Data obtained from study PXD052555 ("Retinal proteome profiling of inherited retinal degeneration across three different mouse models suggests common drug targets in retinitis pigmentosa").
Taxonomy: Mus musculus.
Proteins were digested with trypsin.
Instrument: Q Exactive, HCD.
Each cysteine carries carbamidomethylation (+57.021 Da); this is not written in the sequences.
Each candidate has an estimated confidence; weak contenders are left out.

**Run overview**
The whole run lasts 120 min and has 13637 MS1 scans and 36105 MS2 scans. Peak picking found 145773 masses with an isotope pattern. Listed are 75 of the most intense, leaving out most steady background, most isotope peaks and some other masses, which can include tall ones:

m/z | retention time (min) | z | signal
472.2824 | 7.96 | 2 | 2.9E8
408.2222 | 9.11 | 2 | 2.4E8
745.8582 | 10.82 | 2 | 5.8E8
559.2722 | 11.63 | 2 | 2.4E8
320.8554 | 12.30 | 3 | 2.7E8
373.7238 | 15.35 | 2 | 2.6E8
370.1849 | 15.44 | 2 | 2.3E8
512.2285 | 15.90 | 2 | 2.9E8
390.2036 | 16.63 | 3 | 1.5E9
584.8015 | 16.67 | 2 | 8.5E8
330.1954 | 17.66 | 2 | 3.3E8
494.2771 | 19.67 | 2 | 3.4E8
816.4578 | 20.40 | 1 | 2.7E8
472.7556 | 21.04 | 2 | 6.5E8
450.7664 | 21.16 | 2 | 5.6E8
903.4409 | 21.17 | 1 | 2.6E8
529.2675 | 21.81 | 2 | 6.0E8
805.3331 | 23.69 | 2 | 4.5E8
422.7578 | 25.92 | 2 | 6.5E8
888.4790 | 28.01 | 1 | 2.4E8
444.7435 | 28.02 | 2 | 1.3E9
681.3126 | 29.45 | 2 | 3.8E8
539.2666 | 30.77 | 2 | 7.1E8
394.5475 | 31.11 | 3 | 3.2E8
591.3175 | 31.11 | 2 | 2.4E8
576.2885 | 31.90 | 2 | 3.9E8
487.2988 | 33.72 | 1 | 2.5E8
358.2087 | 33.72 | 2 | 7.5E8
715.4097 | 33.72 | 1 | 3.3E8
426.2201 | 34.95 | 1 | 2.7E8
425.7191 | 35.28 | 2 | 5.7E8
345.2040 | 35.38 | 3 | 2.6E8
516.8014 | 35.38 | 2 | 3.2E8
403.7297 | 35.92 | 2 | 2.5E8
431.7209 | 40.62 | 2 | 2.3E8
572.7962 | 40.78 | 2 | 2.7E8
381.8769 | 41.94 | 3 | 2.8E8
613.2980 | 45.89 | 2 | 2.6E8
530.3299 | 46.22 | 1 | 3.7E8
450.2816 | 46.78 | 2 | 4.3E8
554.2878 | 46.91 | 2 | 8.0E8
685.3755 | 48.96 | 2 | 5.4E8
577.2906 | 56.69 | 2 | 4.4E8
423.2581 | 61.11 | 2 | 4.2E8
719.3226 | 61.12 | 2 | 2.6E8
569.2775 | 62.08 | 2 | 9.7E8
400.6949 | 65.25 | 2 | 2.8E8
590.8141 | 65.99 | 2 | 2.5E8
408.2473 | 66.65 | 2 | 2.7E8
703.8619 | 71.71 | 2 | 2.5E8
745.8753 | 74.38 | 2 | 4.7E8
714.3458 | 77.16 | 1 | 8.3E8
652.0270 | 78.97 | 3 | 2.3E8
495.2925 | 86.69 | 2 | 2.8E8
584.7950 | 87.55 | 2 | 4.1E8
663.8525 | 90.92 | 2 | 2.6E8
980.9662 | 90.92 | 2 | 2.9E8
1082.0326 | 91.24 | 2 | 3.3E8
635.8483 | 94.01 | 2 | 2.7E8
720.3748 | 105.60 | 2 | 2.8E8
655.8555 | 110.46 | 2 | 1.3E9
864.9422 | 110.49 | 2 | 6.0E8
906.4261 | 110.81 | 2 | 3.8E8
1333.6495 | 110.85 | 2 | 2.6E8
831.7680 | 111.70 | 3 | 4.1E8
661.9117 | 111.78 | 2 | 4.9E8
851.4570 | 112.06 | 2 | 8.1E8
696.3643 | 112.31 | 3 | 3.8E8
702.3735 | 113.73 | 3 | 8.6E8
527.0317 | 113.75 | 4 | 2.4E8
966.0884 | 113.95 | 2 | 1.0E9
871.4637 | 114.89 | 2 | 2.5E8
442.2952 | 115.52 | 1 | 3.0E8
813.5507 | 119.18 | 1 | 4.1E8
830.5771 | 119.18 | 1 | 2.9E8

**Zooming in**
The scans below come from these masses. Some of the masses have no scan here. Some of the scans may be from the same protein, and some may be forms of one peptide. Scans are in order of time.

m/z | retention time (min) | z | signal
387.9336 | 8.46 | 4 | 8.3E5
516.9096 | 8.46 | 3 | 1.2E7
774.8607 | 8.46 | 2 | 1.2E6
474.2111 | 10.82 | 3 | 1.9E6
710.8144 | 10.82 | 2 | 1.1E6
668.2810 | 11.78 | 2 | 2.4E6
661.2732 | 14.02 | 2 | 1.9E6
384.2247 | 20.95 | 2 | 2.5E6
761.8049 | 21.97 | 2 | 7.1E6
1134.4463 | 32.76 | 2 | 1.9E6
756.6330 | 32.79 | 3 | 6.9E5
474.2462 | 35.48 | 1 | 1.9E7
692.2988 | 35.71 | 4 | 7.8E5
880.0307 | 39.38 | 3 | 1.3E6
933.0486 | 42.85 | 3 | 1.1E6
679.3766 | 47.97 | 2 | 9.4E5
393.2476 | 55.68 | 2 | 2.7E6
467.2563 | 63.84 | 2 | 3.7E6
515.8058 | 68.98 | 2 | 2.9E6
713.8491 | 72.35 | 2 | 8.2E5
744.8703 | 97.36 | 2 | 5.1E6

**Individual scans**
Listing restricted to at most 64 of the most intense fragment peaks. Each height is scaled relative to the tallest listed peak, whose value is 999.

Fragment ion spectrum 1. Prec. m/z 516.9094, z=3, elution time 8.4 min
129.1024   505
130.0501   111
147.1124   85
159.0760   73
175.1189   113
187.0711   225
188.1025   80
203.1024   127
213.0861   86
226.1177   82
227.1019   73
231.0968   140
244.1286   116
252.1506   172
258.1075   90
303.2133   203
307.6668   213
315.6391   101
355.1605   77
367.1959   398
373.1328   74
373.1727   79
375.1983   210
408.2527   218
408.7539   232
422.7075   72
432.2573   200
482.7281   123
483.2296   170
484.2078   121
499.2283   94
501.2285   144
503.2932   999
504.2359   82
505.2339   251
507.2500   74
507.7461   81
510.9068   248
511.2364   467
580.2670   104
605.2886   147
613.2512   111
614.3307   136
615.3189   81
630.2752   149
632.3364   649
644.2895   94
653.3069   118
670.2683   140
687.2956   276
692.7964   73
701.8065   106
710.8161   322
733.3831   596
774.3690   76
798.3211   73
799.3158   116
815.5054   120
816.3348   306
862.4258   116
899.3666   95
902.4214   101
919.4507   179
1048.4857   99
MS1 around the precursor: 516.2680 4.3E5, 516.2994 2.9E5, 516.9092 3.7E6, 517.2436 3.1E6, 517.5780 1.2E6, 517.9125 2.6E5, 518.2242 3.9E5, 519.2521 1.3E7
Likeliest peptide: KDEQEGETEAERK
Match probability: 99%
Protein: Sodium/potassium/calcium exchanger 1 (Slc24a1, Q91WD8)
Assignments: [(129.10, "y(1)-H2O"), (147.11, "y(1)"), (159.08, "int. EG-CO"), (187.07, "int. EG"), (203.10, "int. ET-CO"), (213.09, "int. ET-H2O"), (226.12, "b(2)-H2O"), (227.10, "b(2)-NH3"), (231.10, "int. ET"), (244.13, "b(2)"), (252.15, "y(4)^2"), (258.11, "int. EQ"), (303.21, "y(2)"), (307.67, "y(5)-H2O^2"), (315.64, "b(5)^2"), (355.16, "b(3)-H2O"), (367.20, "y(6)^2"), (373.13, "int. DEQ"), (373.17, "b(3)"), (422.71, "y(7)-H2O^2"), (432.26, "y(3)"), (484.21, "b(4)-NH3"), (501.23, "b(4)"), (503.29, "y(4)"), (510.91, "parent-H2O^3"), (511.24, "parent-NH3^3"), (580.27, "y(10)-NH3^2"), (613.25, "b(5)-NH3"), (614.33, "y(5)-H2O"), (615.32, "y(5)-NH3"), (630.28, "b(5)"), (632.34, "y(5)"), (644.29, "y(11)-H2O^2"), (653.31, "y(11)^2"), (670.27, "b(6)-NH3"), (687.30, "b(6)"), (692.80, "b(12)-H2O^2"), (701.81, "b(12)^2"), (710.82, "y(12)^2"), (733.38, "y(6)"), (798.32, "b(7)-H2O"), (799.32, "b(7)-NH3"), (816.33, "b(7)"), (862.43, "y(7)"), (899.37, "b(8)-H2O"), (902.42, "y(8)-NH3"), (919.45, "y(8)"), (1048.49, "y(9)")]

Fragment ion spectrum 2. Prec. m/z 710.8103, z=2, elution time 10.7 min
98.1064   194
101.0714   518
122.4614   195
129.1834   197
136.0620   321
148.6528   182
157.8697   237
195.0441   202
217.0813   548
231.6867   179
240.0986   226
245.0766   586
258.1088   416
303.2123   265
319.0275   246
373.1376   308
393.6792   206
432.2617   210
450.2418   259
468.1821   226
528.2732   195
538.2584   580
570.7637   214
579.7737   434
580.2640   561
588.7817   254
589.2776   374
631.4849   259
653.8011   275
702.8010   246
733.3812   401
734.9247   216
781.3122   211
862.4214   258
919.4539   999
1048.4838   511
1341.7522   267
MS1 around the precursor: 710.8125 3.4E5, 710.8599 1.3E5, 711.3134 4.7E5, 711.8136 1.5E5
Against scan 1, the neutral mass is about 128.10 Da lighter. The peaks in common include that scan's y(2), y(3), y(6), y(7), y(8) and y(9). Moved by the same mass: that scan's b(3) to 245.08 (b(2) here), b(4) to 373.14 (b(3) here).
Likeliest peptide: DEQEGETEAERK
Match probability: 99%
Protein: Sodium/potassium/calcium exchanger 1 (Slc24a1, Q91WD8)
Assignments: [(101.07, "Q immonium"), (217.08, "a(2)"), (240.10, "int. EQ-H2O"), (245.08, "b(2)"), (258.11, "int. EQ"), (303.21, "y(2)"), (373.14, "b(3)"), (432.26, "y(3)"), (579.77, "y(10)-H2O^2"), (580.26, "y(10)-NH3^2"), (588.78, "y(10)^2"), (733.38, "y(6)"), (862.42, "y(7)"), (919.45, "y(8)"), (1048.48, "y(9)")]

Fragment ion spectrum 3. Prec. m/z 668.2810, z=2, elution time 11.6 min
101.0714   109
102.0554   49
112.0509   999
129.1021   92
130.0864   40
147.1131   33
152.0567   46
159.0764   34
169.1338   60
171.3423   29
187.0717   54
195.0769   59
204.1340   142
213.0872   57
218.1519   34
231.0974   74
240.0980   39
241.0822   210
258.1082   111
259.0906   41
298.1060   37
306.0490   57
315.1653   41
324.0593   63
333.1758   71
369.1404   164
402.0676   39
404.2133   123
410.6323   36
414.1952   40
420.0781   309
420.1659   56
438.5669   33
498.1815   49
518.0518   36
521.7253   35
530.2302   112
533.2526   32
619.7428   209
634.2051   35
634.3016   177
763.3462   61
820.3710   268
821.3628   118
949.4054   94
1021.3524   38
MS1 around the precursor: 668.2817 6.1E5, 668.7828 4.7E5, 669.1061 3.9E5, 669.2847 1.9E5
Likeliest peptide: EEQEGETEAEGK
Match probability: 99%
Protein: Sodium/potassium/calcium exchanger 1 (Slc24a1, Q91WD8)
Assignments: [(101.07, "Q immonium"), (102.06, "a(1)"), (129.10, "y(1)-H2O"), (130.09, "y(1)-NH3"), (147.11, "y(1)"), (204.13, "y(2)"), (231.10, "a(2)"), (240.10, "int. AEG-H2O"), (241.08, "b(2)-H2O"), (258.11, "int. AEG"), (259.09, "b(2)"), (315.17, "y(3)-H2O"), (333.18, "y(3)"), (369.14, "b(3)-H2O"), (404.21, "y(4)"), (498.18, "b(4)-H2O"), (530.23, "y(10)-H2O^2"), (533.25, "y(5)"), (634.30, "y(6)"), (763.35, "y(7)"), (820.37, "y(8)"), (949.41, "y(9)")]

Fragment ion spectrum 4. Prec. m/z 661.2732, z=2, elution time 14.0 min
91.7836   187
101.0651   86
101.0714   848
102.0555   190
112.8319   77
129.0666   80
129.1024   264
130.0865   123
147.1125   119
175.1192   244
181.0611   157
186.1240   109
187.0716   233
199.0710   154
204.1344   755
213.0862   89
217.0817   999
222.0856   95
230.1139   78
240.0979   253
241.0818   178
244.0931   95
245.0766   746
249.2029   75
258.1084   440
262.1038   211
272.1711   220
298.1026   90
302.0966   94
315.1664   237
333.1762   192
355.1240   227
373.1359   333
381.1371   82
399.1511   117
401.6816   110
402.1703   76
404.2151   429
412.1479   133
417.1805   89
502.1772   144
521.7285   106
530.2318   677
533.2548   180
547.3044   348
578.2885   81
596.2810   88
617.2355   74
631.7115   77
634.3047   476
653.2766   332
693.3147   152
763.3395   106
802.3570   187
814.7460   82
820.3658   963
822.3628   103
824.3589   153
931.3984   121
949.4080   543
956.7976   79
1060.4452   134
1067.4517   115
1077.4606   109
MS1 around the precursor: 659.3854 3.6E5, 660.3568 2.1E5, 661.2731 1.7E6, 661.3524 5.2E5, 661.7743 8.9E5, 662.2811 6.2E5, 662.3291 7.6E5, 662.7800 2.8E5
Likeliest peptide: DEQEGETEAEGK
Match probability: 99%
Protein: Sodium/potassium/calcium exchanger 1 (Slc24a1, Q91WD8)
Assignments: [(101.07, "Q immonium"), (102.06, "E immonium"), (129.10, "y(1)-H2O"), (130.09, "y(1)-NH3"), (147.11, "y(1)"), (186.12, "y(2)-H2O"), (187.07, "int. EG"), (204.13, "y(2)"), (217.08, "a(2)"), (230.11, "int. EQ-CO"), (240.10, "int. EQ-H2O"), (245.08, "b(2)"), (258.11, "int. EQ"), (315.17, "y(3)-H2O"), (333.18, "y(3)"), (355.12, "b(3)-H2O"), (373.14, "b(3)"), (401.68, "y(8)-H2O^2"), (402.17, "y(8)-NH3^2"), (404.22, "y(4)"), (502.18, "b(4)"), (530.23, "y(10)-H2O^2"), (533.25, "y(5)"), (634.30, "y(6)"), (763.34, "y(7)"), (802.36, "y(8)-H2O"), (820.37, "y(8)"), (931.40, "y(9)-H2O"), (949.41, "y(9)"), (1060.45, "y(10)-NH3"), (1077.46, "y(10)")]

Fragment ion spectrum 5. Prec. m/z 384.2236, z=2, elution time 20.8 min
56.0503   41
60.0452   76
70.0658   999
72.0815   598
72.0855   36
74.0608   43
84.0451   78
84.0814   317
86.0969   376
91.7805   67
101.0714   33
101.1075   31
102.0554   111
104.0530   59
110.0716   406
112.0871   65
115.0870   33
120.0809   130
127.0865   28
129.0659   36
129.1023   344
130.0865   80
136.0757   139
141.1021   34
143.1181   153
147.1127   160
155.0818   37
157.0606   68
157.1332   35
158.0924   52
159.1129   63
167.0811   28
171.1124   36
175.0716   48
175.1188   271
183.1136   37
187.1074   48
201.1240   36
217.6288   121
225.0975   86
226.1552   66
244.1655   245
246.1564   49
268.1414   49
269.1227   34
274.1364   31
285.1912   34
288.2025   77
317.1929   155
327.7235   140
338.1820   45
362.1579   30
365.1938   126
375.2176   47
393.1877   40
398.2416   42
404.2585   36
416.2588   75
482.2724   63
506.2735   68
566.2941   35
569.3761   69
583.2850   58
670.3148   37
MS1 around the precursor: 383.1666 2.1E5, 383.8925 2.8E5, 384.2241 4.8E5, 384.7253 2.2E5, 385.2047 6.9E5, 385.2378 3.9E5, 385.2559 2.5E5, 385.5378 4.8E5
Likeliest peptide: none found

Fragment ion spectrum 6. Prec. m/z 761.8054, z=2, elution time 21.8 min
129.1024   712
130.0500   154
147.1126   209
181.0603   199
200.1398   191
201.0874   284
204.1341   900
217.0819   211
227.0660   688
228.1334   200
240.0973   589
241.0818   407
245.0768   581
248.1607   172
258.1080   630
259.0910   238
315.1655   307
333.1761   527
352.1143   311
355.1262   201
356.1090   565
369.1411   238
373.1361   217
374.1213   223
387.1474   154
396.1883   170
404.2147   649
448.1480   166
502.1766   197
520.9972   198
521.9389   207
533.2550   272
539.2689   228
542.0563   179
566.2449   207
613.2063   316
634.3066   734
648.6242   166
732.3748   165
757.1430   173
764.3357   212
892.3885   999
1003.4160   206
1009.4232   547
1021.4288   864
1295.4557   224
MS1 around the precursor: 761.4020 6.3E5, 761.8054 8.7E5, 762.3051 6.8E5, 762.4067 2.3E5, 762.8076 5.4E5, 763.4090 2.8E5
Likeliest peptide: EDEQEEETEAEGK
Match probability: 99%
Protein: Sodium/potassium/calcium exchanger 1 (Slc24a1, Q91WD8)
Assignments: [(129.10, "y(1)-H2O"), (147.11, "y(1)"), (201.09, "int. EA"), (204.13, "y(2)"), (217.08, "a(2)"), (227.07, "b(2)-H2O"), (240.10, "int. EQ-H2O"), (241.08, "int. EE-H2O"), (245.08, "b(2)"), (258.11, "int. EQ"), (259.09, "int. EE"), (315.17, "y(3)-H2O"), (333.18, "y(3)"), (355.13, "int. DEQ-H2O"), (356.11, "b(3)-H2O"), (369.14, "int. EQE-H2O"), (373.14, "int. DEQ"), (374.12, "b(3)"), (387.15, "int. EQE"), (404.21, "y(4)"), (502.18, "b(4)"), (533.26, "y(5)"), (566.24, "y(10)-H2O^2"), (613.21, "b(5)-H2O"), (634.31, "y(6)"), (892.39, "y(8)"), (1003.42, "y(9)-H2O"), (1021.43, "y(9)")]

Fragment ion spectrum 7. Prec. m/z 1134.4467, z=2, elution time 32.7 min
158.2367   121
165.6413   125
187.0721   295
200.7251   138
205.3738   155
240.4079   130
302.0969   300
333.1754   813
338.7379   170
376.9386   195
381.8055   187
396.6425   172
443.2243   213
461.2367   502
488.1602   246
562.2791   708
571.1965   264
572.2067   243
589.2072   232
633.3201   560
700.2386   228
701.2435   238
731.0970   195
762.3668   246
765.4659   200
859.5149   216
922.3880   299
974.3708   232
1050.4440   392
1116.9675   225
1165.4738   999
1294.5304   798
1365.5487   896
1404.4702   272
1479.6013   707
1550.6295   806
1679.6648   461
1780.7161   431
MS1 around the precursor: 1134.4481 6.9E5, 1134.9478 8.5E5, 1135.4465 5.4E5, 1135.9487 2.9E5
Likeliest peptide: DGEGETEANAEDQCEATQGEK
Match probability: 99%
Protein: Sodium/potassium/calcium exchanger 1 (Slc24a1, Q91WD8)
Assignments: [(187.07, "int. GE"), (302.10, "b(3)"), (333.18, "y(3)"), (443.22, "y(4)-H2O"), (461.24, "y(4)"), (488.16, "b(5)"), (562.28, "y(5)"), (571.20, "b(6)-H2O"), (589.21, "b(6)"), (633.32, "y(6)"), (700.24, "b(7)-H2O"), (762.37, "y(7)"), (922.39, "y(8)"), (974.37, "b(10)"), (1050.44, "y(9)"), (1165.47, "y(10)"), (1294.53, "y(11)"), (1365.55, "y(12)"), (1479.60, "y(13)"), (1550.63, "y(14)"), (1679.66, "y(15)"), (1780.72, "y(16)")]

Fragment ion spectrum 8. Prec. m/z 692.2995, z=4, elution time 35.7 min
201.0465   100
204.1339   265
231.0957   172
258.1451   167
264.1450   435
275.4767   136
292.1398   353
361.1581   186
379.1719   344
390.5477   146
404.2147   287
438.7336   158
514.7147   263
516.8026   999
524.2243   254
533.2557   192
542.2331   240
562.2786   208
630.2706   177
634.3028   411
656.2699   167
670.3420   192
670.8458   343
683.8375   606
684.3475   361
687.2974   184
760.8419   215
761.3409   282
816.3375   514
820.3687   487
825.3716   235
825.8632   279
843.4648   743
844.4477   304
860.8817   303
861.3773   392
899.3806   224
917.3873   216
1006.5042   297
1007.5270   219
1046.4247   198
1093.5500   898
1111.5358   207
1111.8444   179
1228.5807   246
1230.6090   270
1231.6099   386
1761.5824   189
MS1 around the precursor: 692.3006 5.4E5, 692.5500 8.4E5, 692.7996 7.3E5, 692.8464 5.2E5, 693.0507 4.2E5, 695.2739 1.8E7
Relative to scan 3, this peptide measures about 1430.62 Da heavier. Recurring here: that scan's y(2), y(4), y(5), y(6) and y(8).
Likeliest peptide: KDEQEGETEAEGKEEQEGETEAEGK
Match probability: 99%
Protein: Sodium/potassium/calcium exchanger 1 (Slc24a1, Q91WD8)
Assignments: [(204.13, "y(2)"), (404.21, "y(4)"), (514.71, "b(9)-H2O^2"), (533.26, "y(5)"), (630.27, "b(5)"), (634.30, "y(6)"), (687.30, "b(6)"), (760.84, "y(14)^2"), (761.34, "y(14)^2 isotope"), (816.34, "b(7)"), (820.37, "y(8)"), (825.37, "y(15)^2"), (860.88, "y(16)^2"), (861.38, "y(16)^2 isotope"), (899.38, "b(8)-H2O"), (917.39, "b(8)"), (1046.42, "b(9)")]

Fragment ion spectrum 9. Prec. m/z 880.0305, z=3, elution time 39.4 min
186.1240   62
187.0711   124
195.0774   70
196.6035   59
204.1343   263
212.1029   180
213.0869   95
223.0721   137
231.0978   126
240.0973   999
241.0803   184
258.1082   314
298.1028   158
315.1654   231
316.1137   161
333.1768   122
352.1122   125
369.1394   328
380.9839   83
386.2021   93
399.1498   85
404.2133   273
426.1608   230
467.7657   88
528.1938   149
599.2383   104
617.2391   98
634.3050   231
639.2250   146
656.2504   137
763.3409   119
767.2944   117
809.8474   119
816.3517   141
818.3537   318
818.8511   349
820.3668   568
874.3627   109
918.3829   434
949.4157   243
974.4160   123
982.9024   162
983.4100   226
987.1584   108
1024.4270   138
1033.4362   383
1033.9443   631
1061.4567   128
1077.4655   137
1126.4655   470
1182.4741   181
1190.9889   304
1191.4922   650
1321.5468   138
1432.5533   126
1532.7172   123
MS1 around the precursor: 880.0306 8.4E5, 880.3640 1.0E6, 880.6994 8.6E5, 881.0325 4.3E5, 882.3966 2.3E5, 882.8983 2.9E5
Relative to scan 4, this peptide measures about 1316.54 Da heavier. The peaks in common include scan 4's y(2), y(3), y(4), y(6), y(7), y(8), y(9) and y(10).
Likeliest peptide: EQEGETEAEGKEDEQEGETEAEGK
Match probability: 99%
Protein: Sodium/potassium/calcium exchanger 1 (Slc24a1, Q91WD8)
Assignments: [(186.12, "y(2)-H2O"), (187.07, "int. EG"), (204.13, "y(2)"), (213.09, "int. ET-H2O"), (231.10, "int. ET"), (240.10, "b(2)-H2O"), (241.08, "b(2)-NH3"), (258.11, "b(2)"), (298.10, "int. EGE-H2O"), (315.17, "y(3)-H2O"), (316.11, "int. EGE"), (333.18, "y(3)"), (369.14, "b(3)-H2O"), (386.20, "y(4)-H2O"), (404.21, "y(4)"), (426.16, "b(4)-H2O"), (634.31, "y(6)"), (656.25, "b(6)-H2O"), (763.34, "y(7)"), (809.85, "y(15)-NH3^2"), (818.35, "y(15)^2"), (818.85, "y(15)^2 isotope"), (820.37, "y(8)"), (874.36, "parent-NH3^3"), (918.38, "y(17)^2"), (949.42, "y(9)"), (982.90, "y(18)^2"), (983.41, "y(18)^2 isotope"), (1024.43, "y(19)-H2O^2"), (1033.44, "y(19)^2"), (1033.94, "y(19)^2 isotope"), (1077.47, "y(10)"), (1126.47, "y(21)^2"), (1182.47, "y(22)-NH3^2"), (1190.99, "y(22)^2"), (1191.49, "y(22)^2 isotope"), (1321.55, "y(12)"), (1432.55, "b(13)")]

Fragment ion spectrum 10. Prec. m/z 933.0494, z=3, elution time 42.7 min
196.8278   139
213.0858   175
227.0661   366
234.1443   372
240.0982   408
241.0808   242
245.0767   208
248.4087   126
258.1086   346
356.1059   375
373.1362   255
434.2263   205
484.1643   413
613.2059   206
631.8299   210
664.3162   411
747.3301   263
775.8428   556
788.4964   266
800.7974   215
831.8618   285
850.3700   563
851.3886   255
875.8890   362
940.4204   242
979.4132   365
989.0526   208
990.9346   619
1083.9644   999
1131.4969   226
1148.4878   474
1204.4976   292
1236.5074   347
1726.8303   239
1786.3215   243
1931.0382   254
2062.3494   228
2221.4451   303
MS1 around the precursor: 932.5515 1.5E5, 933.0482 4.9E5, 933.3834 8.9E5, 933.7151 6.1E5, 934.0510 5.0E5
Likeliest peptide: EDEQEGETEAEGKEEQEGETEAESK
Match probability: 99%
Protein: Sodium/potassium/calcium exchanger 1 (Slc24a1, Q91WD8)
Assignments: [(227.07, "b(2)-H2O"), (234.14, "y(2)"), (240.10, "int. EQ-H2O"), (245.08, "b(2)"), (258.11, "int. EQ"), (356.11, "b(3)-H2O"), (373.14, "int. DEQ"), (434.23, "y(4)"), (484.16, "b(4)-H2O"), (613.21, "b(5)-H2O"), (664.32, "y(6)"), (747.33, "y(13)^2"), (775.84, "y(14)^2"), (831.86, "y(15)-NH3^2"), (850.37, "y(8)"), (875.89, "y(16)^2"), (940.42, "y(17)^2"), (979.41, "y(9)"), (990.93, "y(18)^2"), (1083.96, "y(20)^2"), (1148.49, "y(21)^2"), (1236.51, "y(11)")]

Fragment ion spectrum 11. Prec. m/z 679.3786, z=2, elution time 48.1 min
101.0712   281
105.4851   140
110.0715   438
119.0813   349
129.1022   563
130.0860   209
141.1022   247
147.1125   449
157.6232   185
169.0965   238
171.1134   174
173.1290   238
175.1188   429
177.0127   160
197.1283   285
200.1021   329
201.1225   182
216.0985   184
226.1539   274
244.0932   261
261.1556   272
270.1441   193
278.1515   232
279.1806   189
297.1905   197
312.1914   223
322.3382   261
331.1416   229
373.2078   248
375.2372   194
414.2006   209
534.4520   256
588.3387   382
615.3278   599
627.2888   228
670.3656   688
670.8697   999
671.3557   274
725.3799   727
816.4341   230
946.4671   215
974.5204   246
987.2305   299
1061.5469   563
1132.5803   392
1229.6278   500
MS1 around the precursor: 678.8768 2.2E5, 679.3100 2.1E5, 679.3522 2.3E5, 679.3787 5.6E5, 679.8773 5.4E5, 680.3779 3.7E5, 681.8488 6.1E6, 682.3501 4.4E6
Likeliest peptide: KPASGTLDVSLNR
Match probability: 99%
Protein: COP9 signalosome complex subunit 8 (Cops8, Q8VBV7)
Assignments: [(175.12, "y(1)"), (216.10, "int. ASG"), (226.15, "b(2)"), (279.18, "b(3)-H2O"), (297.19, "b(3)"), (588.34, "y(5)"), (615.33, "y(12)^2"), (670.37, "parent-H2O^2"), (670.87, "parent-NH3^2"), (974.52, "y(9)"), (1061.55, "y(10)"), (1132.58, "y(11)"), (1229.63, "y(12)")]

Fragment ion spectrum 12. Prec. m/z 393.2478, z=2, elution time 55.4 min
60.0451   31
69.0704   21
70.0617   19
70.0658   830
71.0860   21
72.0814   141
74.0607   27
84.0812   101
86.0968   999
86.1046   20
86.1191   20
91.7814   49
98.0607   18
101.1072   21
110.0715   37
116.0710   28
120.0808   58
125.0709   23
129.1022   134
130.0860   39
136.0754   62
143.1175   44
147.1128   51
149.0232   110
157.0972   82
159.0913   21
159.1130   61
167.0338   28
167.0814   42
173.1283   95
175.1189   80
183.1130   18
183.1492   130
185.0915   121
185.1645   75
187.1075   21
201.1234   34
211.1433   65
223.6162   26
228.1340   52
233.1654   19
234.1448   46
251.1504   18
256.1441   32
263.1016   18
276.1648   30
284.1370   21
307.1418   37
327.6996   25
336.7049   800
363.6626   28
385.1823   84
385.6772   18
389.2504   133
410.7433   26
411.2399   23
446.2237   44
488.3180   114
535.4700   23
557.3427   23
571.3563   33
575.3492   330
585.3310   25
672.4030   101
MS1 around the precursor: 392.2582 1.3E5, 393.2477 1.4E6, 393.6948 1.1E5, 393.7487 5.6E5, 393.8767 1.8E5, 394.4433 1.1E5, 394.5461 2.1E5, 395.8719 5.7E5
Likeliest peptide: LPSVLTR
Match probability: 99%
Protein: Sodium/potassium/calcium exchanger 1 (Slc24a1, Q91WD8) (or a close relative)
Assignments: [(60.05, "S immonium"), (70.07, "P immonium"), (72.08, "V immonium"), (74.06, "T immonium"), (86.10, "L/I immonium"), (157.10, "int. PS-CO"), (159.11, "int. SV-CO"), (167.08, "int. PS-H2O"), (175.12, "y(1)"), (183.15, "a(2)"), (185.09, "int. PS"), (187.11, "int. SV"), (211.14, "b(2)"), (276.16, "y(2)"), (327.70, "y(6)-H2O^2"), (336.70, "y(6)^2"), (389.25, "y(3)"), (488.32, "y(4)"), (557.34, "y(5)-H2O"), (575.35, "y(5)"), (672.40, "y(6)")]

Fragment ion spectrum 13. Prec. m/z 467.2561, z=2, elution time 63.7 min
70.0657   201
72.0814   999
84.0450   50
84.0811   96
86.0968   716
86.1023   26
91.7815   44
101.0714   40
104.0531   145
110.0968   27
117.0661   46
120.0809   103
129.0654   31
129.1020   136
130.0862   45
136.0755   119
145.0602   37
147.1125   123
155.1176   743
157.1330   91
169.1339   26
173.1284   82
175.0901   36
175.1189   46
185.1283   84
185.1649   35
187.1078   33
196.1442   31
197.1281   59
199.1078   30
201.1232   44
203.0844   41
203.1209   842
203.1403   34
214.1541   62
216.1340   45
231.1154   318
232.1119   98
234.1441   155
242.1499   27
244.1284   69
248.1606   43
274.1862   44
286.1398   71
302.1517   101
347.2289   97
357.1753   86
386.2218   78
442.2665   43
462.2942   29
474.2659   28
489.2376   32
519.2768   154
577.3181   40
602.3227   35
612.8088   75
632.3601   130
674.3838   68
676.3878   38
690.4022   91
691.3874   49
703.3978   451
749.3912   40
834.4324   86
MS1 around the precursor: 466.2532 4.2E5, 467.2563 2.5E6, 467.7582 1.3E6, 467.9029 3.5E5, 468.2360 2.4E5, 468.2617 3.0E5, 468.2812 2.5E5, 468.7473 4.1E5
Likeliest peptide: VMALGDLSK
Match probability: 99%
Protein: Sodium/potassium/calcium exchanger 1 (Slc24a1, Q91WD8)
Assignments: [(72.08, "V immonium"), (84.08, "K-NH3 immonium"), (86.10, "L/I immonium"), (104.05, "M immonium"), (129.10, "y(1)-H2O"), (130.09, "y(1)-NH3"), (147.11, "y(1)"), (157.13, "int. AL-CO"), (173.13, "int. LS-CO"), (175.09, "int. MA-CO"), (185.13, "int. AL"), (201.12, "int. LS"), (203.08, "int. MA"), (203.12, "a(2)"), (216.13, "y(2)-H2O"), (231.12, "b(2)"), (234.14, "y(2)"), (242.15, "int. ALG"), (286.14, "int. LGD"), (302.15, "b(3)"), (347.23, "y(3)"), (357.18, "int. ALGD"), (519.28, "y(5)"), (632.36, "y(6)"), (703.40, "y(7)"), (834.43, "y(8)")]

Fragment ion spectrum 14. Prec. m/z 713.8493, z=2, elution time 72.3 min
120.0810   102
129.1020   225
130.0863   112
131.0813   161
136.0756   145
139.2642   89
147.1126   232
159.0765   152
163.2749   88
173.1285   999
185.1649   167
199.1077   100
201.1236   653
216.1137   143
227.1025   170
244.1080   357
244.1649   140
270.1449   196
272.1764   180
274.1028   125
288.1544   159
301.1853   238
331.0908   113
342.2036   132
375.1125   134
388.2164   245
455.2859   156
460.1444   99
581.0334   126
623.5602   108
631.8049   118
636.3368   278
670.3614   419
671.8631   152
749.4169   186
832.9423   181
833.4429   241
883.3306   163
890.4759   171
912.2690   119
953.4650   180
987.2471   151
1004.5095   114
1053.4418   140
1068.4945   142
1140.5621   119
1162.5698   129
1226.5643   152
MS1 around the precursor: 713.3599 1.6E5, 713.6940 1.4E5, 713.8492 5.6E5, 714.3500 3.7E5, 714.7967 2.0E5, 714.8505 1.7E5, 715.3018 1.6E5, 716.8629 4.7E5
Likeliest peptide: SLSADGM(ox)LTFSGPK
Match probability: 99%
Protein: Alpha-crystallin A chain (Cryaa, P24622)
Assignments: [(120.08, "F immonium"), (129.10, "y(1)-H2O"), (130.09, "y(1)-NH3"), (131.08, "int. SA-CO"), (147.11, "y(1)"), (159.08, "int. SA"), (173.13, "a(2)"), (201.12, "b(2)"), (244.16, "y(2)"), (270.14, "b(3)-H2O"), (274.10, "int. SAD"), (288.15, "b(3)"), (301.19, "y(3)"), (388.22, "y(4)"), (636.34, "y(6)"), (749.42, "y(7)"), (953.47, "y(9)"), (1068.49, "y(10)"), (1162.57, "y(12)-CH4SO"), (1226.56, "y(12)")]

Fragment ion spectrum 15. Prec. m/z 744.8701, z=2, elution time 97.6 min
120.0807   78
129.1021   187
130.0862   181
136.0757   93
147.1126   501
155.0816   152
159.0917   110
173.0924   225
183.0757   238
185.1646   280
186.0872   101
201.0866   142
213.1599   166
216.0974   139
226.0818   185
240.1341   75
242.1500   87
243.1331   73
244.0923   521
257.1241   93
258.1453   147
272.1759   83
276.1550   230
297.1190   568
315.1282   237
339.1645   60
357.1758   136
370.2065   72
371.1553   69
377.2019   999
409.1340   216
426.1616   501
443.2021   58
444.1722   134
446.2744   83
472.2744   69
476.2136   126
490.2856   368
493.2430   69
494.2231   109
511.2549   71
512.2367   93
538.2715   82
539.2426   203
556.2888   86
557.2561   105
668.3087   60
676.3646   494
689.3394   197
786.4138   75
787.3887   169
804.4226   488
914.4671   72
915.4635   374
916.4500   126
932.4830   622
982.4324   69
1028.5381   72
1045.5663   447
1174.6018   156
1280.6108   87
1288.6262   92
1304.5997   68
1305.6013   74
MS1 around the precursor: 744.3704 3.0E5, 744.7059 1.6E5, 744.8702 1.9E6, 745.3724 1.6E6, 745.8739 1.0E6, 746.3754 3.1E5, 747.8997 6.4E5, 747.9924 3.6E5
Likeliest peptide: EANELQQWITEK
Match probability: 99%
Protein: Spectrin alpha chain, non-erythrocytic 1 (Sptan1, P16546)
Assignments: [(129.10, "y(1)-H2O"), (130.09, "y(1)-NH3"), (147.11, "y(1)"), (159.09, "W immonium"), (173.09, "a(2)"), (183.08, "b(2)-H2O"), (186.09, "int. AN"), (201.09, "b(2)"), (216.10, "int. NE-CO"), (226.08, "int. NE-H2O"), (242.15, "int. LQ"), (243.13, "int. EL"), (244.09, "int. NE"), (257.12, "int. QQ"), (258.15, "y(2)-H2O"), (276.16, "y(2)"), (297.12, "b(3)-H2O"), (315.13, "b(3)"), (339.16, "int. NEL-H2O"), (357.18, "int. NEL"), (370.21, "int. LQQ"), (377.20, "y(3)"), (426.16, "b(4)-H2O"), (443.20, "int. QQW"), (444.17, "b(4)"), (472.27, "y(4)-H2O"), (490.29, "y(4)"), (539.24, "b(5)-H2O"), (556.29, "int. LQQW"), (557.26, "b(5)"), (676.36, "y(5)"), (786.41, "y(6)-H2O"), (804.42, "y(6)"), (914.47, "y(7)-H2O"), (915.46, "y(7)-NH3"), (932.48, "y(7)"), (982.43, "b(8)-NH3"), (1028.54, "y(8)-NH3"), (1045.57, "y(8)"), (1174.60, "y(9)")]

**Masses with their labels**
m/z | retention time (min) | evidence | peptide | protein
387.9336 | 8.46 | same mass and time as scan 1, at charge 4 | KDEQEGETEAERK | Slc24a1
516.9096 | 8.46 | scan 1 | KDEQEGETEAERK | Slc24a1
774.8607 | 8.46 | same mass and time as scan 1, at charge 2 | KDEQEGETEAERK | Slc24a1
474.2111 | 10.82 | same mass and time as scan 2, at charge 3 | DEQEGETEAERK | Slc24a1
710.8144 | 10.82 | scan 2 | DEQEGETEAERK | Slc24a1
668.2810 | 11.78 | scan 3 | EEQEGETEAEGK | Slc24a1
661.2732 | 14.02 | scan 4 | DEQEGETEAEGK | Slc24a1
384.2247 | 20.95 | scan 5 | no label | -
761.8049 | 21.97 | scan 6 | EDEQEEETEAEGK | Slc24a1
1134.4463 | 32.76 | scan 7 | DGEGETEANAEDQCEATQGEK | Slc24a1
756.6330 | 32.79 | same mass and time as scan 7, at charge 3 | DGEGETEANAEDQCEATQGEK | Slc24a1
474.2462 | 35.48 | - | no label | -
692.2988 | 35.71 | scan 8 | KDEQEGETEAEGKEEQEGETEAEGK | Slc24a1
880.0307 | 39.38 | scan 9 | EQEGETEAEGKEDEQEGETEAEGK | Slc24a1
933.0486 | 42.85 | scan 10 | EDEQEGETEAEGKEEQEGETEAESK | Slc24a1
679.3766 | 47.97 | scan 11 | KPASGTLDVSLNR | Cops8
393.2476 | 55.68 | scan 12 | LPSVLTR | Slc24a1 (or a close relative)
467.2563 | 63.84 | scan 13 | VMALGDLSK | Slc24a1
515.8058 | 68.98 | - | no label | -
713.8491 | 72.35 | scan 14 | SLSADGM(ox)LTFSGPK | Cryaa
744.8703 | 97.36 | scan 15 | EANELQQWITEK | Sptan1

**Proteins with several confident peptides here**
- Scans 1, 2, 3, 4, 6, 7, 8, 9, 10, 12 and 13: 11 peptides of Sodium/potassium/calcium exchanger 1 (Slc24a1, Q91WD8). These scans cover residues 589-597, 616-622, 737-836 and 867-887 of its 1130 residues. 1 of the peptides could also come from a close relative.